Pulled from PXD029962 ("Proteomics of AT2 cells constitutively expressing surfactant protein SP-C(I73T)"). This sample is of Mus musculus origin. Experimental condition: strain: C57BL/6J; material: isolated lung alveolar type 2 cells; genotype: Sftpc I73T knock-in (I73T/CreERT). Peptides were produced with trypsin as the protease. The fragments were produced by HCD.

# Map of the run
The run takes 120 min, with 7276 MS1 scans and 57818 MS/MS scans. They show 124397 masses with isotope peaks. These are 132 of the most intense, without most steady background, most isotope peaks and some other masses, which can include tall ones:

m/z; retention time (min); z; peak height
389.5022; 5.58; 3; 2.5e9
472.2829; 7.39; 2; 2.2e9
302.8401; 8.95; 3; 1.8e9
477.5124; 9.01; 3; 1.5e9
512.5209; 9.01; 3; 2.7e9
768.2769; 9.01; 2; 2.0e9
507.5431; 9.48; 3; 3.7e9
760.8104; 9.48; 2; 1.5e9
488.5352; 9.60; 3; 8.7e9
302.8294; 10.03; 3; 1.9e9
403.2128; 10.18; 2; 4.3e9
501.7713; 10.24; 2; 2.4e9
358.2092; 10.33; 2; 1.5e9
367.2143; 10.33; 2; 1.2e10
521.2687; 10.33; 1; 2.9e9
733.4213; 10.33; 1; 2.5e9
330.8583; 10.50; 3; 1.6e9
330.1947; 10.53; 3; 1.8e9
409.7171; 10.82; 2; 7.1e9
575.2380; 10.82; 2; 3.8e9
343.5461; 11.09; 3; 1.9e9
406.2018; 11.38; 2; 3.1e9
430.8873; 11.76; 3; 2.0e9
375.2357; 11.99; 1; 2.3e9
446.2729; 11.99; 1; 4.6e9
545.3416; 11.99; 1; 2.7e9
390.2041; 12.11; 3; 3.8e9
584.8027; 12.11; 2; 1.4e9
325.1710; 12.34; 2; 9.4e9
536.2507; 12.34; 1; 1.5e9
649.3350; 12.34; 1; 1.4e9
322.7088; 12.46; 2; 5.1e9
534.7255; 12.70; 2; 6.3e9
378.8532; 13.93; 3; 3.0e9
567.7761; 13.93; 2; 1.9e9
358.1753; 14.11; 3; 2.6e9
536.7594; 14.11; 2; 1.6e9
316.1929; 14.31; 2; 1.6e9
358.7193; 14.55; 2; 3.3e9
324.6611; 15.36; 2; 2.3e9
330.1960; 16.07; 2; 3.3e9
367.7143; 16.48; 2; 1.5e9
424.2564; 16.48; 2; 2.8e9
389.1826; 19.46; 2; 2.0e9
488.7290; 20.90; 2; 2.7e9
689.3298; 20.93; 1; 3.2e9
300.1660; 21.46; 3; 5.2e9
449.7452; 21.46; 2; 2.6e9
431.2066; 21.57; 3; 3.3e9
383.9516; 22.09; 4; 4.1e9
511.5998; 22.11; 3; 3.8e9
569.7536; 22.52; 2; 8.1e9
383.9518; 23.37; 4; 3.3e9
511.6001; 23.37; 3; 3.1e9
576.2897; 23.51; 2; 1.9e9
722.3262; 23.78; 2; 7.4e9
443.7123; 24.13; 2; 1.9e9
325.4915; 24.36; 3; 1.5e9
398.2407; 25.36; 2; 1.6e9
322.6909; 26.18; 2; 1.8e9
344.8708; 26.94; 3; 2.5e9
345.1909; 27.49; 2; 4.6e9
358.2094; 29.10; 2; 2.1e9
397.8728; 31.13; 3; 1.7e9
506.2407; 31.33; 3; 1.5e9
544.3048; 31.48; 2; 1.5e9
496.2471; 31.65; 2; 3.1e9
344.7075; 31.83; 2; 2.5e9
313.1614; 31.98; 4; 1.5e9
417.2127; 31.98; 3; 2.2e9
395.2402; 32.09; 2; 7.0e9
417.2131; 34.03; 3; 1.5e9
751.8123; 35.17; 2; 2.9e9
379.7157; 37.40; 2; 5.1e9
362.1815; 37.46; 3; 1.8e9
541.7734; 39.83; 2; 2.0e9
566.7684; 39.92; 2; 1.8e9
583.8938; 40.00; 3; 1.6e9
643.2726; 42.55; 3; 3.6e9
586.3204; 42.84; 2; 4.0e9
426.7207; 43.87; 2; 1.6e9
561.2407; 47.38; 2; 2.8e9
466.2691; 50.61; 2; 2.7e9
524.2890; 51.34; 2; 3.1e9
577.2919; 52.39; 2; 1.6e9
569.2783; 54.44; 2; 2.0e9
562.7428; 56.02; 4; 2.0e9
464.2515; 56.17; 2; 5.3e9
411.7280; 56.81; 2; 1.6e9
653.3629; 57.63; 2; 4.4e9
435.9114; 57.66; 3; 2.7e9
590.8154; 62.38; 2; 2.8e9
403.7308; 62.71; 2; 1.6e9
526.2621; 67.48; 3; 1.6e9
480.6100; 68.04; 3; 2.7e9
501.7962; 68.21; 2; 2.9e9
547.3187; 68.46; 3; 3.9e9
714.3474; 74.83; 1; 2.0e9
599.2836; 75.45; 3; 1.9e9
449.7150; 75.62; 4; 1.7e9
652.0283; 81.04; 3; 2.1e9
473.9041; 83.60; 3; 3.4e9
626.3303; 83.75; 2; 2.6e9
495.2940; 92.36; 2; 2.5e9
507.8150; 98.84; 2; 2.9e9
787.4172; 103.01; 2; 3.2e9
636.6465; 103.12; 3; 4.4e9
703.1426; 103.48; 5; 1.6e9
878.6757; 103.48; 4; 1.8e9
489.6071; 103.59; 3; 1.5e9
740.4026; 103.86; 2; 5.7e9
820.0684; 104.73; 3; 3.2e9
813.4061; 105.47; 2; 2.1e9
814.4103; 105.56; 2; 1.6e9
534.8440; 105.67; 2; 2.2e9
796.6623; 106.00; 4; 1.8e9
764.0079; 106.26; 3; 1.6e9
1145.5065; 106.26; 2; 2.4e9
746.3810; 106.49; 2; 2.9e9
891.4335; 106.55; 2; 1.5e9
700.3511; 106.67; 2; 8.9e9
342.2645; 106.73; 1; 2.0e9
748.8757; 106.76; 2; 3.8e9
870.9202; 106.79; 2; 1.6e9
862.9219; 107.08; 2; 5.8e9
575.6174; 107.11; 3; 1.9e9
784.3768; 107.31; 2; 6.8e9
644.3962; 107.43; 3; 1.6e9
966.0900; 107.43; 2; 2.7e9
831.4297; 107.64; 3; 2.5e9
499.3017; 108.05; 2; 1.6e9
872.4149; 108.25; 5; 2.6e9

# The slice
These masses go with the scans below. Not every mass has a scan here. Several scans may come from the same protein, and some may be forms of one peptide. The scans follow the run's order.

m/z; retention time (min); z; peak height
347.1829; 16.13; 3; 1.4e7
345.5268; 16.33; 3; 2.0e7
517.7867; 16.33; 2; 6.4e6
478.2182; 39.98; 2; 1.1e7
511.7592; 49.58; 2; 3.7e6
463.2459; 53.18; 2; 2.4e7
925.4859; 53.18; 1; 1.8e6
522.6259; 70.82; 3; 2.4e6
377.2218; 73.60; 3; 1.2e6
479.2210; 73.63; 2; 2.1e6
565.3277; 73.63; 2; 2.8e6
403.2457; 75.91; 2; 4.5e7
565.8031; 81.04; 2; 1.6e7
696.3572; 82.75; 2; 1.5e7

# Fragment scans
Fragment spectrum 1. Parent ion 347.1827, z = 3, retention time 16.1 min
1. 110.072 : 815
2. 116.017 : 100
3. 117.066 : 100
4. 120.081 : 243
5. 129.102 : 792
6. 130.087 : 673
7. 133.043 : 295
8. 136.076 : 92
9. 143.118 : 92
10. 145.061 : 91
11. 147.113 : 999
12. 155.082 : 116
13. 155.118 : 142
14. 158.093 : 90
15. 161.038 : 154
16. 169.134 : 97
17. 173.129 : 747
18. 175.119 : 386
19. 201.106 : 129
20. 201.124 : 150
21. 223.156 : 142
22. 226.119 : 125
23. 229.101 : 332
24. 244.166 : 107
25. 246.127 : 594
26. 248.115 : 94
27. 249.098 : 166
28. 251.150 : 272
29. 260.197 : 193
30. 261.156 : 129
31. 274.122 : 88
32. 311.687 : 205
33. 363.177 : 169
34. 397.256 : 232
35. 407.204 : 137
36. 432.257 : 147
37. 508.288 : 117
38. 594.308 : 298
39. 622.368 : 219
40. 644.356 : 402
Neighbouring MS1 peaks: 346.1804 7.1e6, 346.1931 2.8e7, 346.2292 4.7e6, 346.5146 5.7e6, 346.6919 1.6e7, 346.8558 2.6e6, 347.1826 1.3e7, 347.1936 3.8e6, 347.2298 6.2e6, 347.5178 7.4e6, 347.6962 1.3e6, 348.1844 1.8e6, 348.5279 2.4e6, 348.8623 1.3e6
Potential peptides:
#1 C(+57.02)LGSPQHLK - 0.90
Identified fragments: imm H = 110.072 | int(GS-CO) = 117.066 | y1-H2O+ = 129.102 | y1-NH3+ = 130.087 | a1+ = 133.043 | int(GS) = 145.061 | y1+ = 147.113 | int(HL-CO) = 223.156 | int(PQ) = 226.119 | a2+ = 246.127 | int(HL) = 251.150 | y2+ = 260.197 | b2+ = 274.122 | y5++ = 311.687 | int(PQH) = 363.177 | y3+ = 397.256 | y4-NH3+ = 508.288 | y5+ = 622.368

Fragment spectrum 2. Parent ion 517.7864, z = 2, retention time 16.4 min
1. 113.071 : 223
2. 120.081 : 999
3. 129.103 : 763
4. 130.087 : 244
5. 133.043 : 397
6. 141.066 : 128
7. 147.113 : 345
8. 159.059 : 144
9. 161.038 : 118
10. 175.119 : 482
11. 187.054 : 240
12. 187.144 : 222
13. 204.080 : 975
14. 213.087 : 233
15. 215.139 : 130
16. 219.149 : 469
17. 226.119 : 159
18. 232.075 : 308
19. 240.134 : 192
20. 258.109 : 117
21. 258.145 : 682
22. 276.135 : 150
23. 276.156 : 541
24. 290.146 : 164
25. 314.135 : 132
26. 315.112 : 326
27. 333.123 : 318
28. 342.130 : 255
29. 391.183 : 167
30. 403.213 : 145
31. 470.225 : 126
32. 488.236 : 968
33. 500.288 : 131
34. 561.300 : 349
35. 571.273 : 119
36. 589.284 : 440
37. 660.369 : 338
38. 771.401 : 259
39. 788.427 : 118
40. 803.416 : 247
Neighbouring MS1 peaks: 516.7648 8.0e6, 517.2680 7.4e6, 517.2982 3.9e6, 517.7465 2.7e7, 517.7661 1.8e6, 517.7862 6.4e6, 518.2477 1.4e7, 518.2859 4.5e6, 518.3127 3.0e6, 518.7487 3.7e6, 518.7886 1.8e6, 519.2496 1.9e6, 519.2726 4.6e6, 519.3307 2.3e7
Potential peptides:
#1 VFQVGNKDK - 0.99
Identified fragments: imm F = 120.081 | y1-H2O+ = 129.103 | y1-NH3+ = 130.087 | y1+ = 147.113 | a2+ = 219.149 | y5+ = 561.300 | y6+ = 660.369 | y7-NH3+ = 771.401 | y7+ = 788.427
Likely co-fragmented peptide: C(+57.02)ATITPDEK/2 at m/z 517.75, with b2+ = 232.075 | y2+ = 276.156 | b3+ = 333.123 | y3+ = 391.183 | y4+ = 488.236 | y5+ = 589.284 | y7+ = 803.416

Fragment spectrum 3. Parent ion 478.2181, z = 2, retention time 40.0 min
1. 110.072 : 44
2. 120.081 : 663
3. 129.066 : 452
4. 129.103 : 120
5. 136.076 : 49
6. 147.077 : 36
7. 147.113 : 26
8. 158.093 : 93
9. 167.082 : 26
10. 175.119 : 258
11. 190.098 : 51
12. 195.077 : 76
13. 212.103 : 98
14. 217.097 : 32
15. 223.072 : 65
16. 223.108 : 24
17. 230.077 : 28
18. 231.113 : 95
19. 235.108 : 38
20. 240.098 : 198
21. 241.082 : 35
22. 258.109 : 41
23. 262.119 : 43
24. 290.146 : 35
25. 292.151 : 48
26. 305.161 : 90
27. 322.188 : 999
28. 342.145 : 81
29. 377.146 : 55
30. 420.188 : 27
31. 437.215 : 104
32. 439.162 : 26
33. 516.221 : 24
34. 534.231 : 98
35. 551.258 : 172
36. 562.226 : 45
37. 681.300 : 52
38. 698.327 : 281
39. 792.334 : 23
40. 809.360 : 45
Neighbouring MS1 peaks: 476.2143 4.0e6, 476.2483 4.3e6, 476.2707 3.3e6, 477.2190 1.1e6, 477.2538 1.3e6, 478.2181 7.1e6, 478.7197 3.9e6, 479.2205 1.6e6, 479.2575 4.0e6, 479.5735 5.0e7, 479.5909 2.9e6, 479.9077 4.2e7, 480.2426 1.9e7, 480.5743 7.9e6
Potential peptides:
#1 EQFNDFR - 0.99
Identified fragments: imm F = 120.081 | y1-NH3+ = 158.093 | y1+ = 175.119 | int(ND) = 230.077 | b2-H2O+ = 240.098 | b2-NH3+ = 241.082 | b2+ = 258.109 | int(FN) = 262.119 | y2-NH3+ = 305.161 | y2+ = 322.188 | int(FND) = 377.146 | y3-NH3+ = 420.188 | y3+ = 437.215 | y4-NH3+ = 534.231 | y4+ = 551.258 | y5-NH3+ = 681.300 | y5+ = 698.327 | y6-NH3+ = 809.360

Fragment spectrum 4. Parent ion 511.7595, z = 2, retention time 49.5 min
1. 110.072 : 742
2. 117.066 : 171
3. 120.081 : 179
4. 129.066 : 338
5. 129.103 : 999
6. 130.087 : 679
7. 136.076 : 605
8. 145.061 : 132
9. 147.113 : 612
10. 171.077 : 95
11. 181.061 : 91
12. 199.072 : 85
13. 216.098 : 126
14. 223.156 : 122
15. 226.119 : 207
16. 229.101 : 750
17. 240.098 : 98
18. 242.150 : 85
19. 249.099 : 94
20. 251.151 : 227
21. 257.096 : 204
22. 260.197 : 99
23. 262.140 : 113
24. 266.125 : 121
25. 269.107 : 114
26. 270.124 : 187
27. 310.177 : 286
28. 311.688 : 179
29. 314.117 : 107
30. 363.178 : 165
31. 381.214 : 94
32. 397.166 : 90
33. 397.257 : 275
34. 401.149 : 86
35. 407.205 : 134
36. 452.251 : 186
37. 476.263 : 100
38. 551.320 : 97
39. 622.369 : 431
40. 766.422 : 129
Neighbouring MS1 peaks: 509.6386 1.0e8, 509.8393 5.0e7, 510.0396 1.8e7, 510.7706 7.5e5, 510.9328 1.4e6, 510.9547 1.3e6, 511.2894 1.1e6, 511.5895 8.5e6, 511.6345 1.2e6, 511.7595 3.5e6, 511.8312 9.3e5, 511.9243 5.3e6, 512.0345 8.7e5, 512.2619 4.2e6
Against scan 1, this peptide measures about 17.02 Da lighter. Shared peaks include scan 1's y1+, y2+, y3+, y5+ and y5++. Moved by the same mass: that scan's b2+ to 257.096.
Potential peptides:
#1 C(+39.99)LGSPQHLK - 0.75
Identified fragments: imm H = 110.072 | int(GS-CO) = 117.066 | y1-H2O+ = 129.103 | y1-NH3+ = 130.087 | int(GS) = 145.061 | y1+ = 147.113 | int(HL-CO) = 223.156 | int(PQ) = 226.119 | a2+ = 229.101 | int(HL) = 251.151 | b2+ = 257.096 | y2+ = 260.197 | int(QH) = 266.125 | y5++ = 311.688 | b3+ = 314.117 | int(PQH) = 363.178 | y3+ = 397.257 | b4+ = 401.149 | int(PQHL) = 476.263 | y5+ = 622.369 | y7+ = 766.422

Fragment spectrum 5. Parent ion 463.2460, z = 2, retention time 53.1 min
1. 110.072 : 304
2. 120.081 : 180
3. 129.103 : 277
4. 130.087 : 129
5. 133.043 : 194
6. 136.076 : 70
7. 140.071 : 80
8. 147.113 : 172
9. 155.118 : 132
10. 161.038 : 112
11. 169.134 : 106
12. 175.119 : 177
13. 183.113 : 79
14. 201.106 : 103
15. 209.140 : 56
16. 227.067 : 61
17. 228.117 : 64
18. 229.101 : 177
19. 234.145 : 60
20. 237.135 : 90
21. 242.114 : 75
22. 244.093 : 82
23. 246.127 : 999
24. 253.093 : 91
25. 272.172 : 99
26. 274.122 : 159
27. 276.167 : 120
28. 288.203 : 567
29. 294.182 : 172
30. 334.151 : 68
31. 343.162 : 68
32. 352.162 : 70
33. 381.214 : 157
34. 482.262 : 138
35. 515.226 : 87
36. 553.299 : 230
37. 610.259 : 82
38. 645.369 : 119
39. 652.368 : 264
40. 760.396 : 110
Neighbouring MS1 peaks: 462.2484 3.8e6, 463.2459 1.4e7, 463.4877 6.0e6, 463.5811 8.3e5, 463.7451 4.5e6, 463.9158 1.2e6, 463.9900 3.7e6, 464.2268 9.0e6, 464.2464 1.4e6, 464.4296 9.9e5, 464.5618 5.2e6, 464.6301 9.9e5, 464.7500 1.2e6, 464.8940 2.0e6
Potential peptides:
#1 C(+57.02)LVATSFK - 0.99
Identified fragments: imm F = 120.081 | y1-H2O+ = 129.103 | y1-NH3+ = 130.087 | a1+ = 133.043 | y1+ = 147.113 | a2+ = 246.127 | b2+ = 274.122 | y2+ = 294.182 | y3+ = 381.214 | y4+ = 482.262 | y5+ = 553.299 | y6+ = 652.368

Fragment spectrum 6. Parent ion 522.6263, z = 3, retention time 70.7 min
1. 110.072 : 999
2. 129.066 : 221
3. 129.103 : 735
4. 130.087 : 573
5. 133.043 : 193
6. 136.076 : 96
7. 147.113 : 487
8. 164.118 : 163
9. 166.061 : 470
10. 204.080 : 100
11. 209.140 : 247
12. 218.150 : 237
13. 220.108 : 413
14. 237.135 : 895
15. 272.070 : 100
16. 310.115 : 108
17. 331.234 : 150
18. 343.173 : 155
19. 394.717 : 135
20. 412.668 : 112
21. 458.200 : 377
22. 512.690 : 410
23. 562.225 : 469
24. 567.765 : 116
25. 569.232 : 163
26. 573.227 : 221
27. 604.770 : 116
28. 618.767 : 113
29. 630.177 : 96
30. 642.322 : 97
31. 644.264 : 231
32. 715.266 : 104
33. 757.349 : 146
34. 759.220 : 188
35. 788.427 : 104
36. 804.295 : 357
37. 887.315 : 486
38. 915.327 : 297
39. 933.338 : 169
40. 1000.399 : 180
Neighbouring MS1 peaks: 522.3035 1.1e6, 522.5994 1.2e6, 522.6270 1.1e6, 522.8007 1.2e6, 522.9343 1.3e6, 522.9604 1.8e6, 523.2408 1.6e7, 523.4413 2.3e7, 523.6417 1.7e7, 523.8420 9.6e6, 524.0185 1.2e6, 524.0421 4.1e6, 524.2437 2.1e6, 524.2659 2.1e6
Potential peptides:
#1 QGNILVISHQAVMR - 0.60
#2 VQRGMVPFVFVGTK with an M+1 precursor - 0.05
Different peptides fit this precursor.
Identified fragments for the first candidate: imm H = 110.072

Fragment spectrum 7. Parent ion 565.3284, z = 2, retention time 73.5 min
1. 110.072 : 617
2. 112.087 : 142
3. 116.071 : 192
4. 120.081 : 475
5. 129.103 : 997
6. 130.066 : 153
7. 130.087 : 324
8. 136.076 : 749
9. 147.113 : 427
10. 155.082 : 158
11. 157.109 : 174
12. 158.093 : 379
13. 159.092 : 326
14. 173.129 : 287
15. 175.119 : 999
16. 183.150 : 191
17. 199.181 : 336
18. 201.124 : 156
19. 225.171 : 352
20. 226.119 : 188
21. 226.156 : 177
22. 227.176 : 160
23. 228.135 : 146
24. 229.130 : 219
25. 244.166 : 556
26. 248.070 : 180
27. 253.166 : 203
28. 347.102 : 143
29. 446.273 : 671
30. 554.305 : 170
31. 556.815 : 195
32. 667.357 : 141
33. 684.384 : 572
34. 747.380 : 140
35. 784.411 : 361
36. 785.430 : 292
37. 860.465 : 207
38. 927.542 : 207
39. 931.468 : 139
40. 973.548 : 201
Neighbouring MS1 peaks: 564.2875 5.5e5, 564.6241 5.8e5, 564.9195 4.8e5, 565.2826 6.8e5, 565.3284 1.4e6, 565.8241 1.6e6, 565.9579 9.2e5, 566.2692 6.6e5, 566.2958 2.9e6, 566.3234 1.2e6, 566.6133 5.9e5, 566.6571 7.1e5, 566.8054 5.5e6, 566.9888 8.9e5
Potential peptides:
#1 RLLWDTVAR - 0.99
Identified fragments: imm R-NH3 = 112.087 | y1-H2O+ = 157.109 | y1-NH3+ = 158.093 | imm W = 159.092 | y1+ = 175.119 | y2-NH3+ = 229.130 | b2-NH3+ = 253.166 | y4+ = 446.273 | precursor-NH3++ = 556.815 | b5-NH3+ = 667.357 | b5+ = 684.384 | y6+ = 747.380 | b6+ = 785.430 | y7+ = 860.465 | y8+ = 973.548

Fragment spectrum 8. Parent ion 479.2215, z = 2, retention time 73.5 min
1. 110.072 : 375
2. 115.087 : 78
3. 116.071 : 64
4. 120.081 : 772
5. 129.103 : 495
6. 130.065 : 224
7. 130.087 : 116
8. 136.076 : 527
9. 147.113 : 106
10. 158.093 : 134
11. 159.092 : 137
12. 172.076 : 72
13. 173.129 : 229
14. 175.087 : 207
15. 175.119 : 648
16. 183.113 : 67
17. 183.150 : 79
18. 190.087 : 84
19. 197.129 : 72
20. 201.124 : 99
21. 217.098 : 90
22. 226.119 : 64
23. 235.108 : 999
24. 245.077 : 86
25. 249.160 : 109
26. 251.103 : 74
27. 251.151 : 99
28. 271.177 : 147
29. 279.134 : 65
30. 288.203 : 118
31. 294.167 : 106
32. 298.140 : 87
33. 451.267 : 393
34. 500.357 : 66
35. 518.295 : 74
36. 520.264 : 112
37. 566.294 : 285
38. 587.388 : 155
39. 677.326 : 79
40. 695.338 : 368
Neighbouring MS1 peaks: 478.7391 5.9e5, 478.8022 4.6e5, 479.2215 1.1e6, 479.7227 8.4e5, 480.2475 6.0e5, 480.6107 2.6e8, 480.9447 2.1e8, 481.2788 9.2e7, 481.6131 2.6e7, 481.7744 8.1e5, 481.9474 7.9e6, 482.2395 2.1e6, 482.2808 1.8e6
Potential peptides:
#1 DFEDYIR - 0.99
Identified fragments: imm F = 120.081 | imm Y = 136.076 | y1-NH3+ = 158.093 | y1+ = 175.119 | a2+ = 235.108 | int(ED) = 245.077 | y2-NH3+ = 271.177 | y2+ = 288.203 | y3+ = 451.267 | y4+ = 566.294 | y5-H2O+ = 677.326 | y5+ = 695.338

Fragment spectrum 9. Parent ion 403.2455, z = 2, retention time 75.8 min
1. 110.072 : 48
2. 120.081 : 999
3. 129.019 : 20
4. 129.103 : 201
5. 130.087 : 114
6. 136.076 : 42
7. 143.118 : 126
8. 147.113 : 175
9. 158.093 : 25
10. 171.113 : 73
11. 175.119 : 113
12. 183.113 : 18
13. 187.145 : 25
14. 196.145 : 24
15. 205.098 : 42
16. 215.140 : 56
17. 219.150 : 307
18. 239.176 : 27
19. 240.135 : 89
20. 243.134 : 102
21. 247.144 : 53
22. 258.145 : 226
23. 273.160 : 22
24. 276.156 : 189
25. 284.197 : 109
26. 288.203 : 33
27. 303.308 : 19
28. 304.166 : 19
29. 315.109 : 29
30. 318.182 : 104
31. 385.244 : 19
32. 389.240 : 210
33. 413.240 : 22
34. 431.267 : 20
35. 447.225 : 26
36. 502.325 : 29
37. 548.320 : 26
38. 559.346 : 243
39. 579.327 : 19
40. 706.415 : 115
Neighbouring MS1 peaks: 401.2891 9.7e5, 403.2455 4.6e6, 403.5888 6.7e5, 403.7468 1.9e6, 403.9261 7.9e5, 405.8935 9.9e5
Potential peptides:
#1 VFGILEK - 0.99
Identified fragments: imm F = 120.081 | y1-H2O+ = 129.103 | y1-NH3+ = 130.087 | int(GI-CO) = 143.118 | y1+ = 147.113 | int(GI) = 171.113 | int(FG) = 205.098 | int(LE-CO) = 215.140 | a2+ = 219.150 | int(LE) = 243.134 | b2+ = 247.144 | y2-H2O+ = 258.145 | y2+ = 276.156 | int(GIL) = 284.197 | b3+ = 304.166 | int(FGI) = 318.182 | y3+ = 389.240 | int(GILE) = 413.240 | int(FGIL) = 431.267 | y4+ = 502.325 | y5+ = 559.346 | y6+ = 706.415

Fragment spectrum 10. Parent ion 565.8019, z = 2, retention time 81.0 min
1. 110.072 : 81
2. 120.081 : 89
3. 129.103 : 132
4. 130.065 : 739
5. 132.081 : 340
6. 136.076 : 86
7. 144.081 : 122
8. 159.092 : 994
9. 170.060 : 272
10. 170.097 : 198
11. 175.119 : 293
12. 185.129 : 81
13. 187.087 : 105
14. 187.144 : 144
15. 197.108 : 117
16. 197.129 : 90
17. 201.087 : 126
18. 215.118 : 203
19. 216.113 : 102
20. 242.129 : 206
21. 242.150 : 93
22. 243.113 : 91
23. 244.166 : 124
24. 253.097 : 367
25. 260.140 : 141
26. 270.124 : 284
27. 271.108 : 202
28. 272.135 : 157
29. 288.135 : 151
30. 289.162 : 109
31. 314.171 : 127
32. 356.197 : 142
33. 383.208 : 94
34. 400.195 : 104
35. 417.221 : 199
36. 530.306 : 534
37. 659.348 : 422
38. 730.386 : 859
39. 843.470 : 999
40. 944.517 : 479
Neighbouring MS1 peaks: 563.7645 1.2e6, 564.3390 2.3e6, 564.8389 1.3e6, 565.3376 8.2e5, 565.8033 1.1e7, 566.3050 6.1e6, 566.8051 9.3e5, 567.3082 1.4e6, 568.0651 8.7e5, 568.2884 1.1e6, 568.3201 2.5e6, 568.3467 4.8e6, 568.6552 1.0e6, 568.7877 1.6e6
Potential peptides:
#1 WTLAELQNR - 0.99
Identified fragments: imm W = 159.092 | y1+ = 175.119 | int(LA) = 185.129 | int(AE) = 201.087 | int(LQ) = 242.150 | a2+ = 260.140 | b2-H2O+ = 270.124 | y2-NH3+ = 272.135 | b2+ = 288.135 | y2+ = 289.162 | int(LAE) = 314.171 | b3-H2O+ = 383.208 | y3-NH3+ = 400.195 | y3+ = 417.221 | y4+ = 530.306 | y5+ = 659.348 | y6+ = 730.386 | y7+ = 843.470 | y8+ = 944.517

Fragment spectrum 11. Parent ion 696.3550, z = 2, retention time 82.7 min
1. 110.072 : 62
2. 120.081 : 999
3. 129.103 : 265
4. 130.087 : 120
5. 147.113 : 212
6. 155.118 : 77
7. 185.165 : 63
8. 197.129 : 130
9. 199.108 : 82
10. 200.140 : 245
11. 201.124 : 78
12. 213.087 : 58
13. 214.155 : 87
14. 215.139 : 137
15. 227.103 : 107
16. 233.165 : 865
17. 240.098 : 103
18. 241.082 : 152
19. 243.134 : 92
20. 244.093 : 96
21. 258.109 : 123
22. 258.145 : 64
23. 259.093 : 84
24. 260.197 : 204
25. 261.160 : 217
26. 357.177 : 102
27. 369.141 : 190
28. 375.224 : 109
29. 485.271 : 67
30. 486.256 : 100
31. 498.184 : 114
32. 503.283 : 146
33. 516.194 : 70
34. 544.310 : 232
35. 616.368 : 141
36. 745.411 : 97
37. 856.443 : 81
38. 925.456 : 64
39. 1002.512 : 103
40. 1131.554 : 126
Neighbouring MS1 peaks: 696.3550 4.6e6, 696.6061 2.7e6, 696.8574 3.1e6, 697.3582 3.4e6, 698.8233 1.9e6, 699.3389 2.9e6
Potential peptides:
#1 FLEEQEIQDLK - 0.90
Identified fragments: imm F = 120.081 | y1-H2O+ = 129.103 | y1-NH3+ = 130.087 | y1+ = 147.113 | int(LE-CO) = 215.139 | a2+ = 233.165 | int(EQ-H2O) = 240.098 | int(EE-H2O) = 241.082 | int(LE) = 243.134 | int(QD) = 244.093 | int(EQ) = 258.109 | int(EE) = 259.093 | y2+ = 260.197 | b2+ = 261.160 | int(IQD) = 357.177 | y3+ = 375.224 | y4-H2O+ = 485.271 | y4-NH3+ = 486.256 | y4+ = 503.283 | int(EEQE) = 516.194 | y5+ = 616.368 | y6+ = 745.411 | y7-NH3+ = 856.443 | y8+ = 1002.512 | y9+ = 1131.554

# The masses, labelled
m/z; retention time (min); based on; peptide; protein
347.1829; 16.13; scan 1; C(+57.02)LGSPQHLK; Abca3 (or a close relative)
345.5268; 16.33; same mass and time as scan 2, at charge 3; VFQVGNKDK; Abca3
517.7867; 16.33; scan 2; VFQVGNKDK; Abca3
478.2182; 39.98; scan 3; EQFNDFR; Rcn1
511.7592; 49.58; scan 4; C(+39.99)LGSPQHLK (uncertain); Abca3 (or a close relative), if the peptide is right
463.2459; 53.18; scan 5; C(+57.02)LVATSFK; Abca3
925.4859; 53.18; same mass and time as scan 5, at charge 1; C(+57.02)LVATSFK; Abca3
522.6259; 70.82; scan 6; QGNILVISHQAVMR (uncertain); Pfkfb2, if the peptide is right
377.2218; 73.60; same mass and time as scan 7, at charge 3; RLLWDTVAR; Abca3
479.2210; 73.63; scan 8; DFEDYIR; Abca3
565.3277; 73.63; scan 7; RLLWDTVAR; Abca3
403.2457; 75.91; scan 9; VFGILEK; Abca3
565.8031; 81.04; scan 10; WTLAELQNR; Abca3
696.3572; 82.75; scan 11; FLEEQEIQDLK; Pfkfb2

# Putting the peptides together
- Scans 1, 2, 5, 7, 8, 9 and 10: 7 peptides of Phospholipid-transporting ATPase ABCA3 (Abca3, Q8R420). These scans cover residues 115-121, 538-546, 1023-1030, 1343-1351, 1551-1559, 1594-1602 and 1662-1668 of its 1704 residues. 1 of the peptides could also come from a close relative. Scan 4 may belong here too.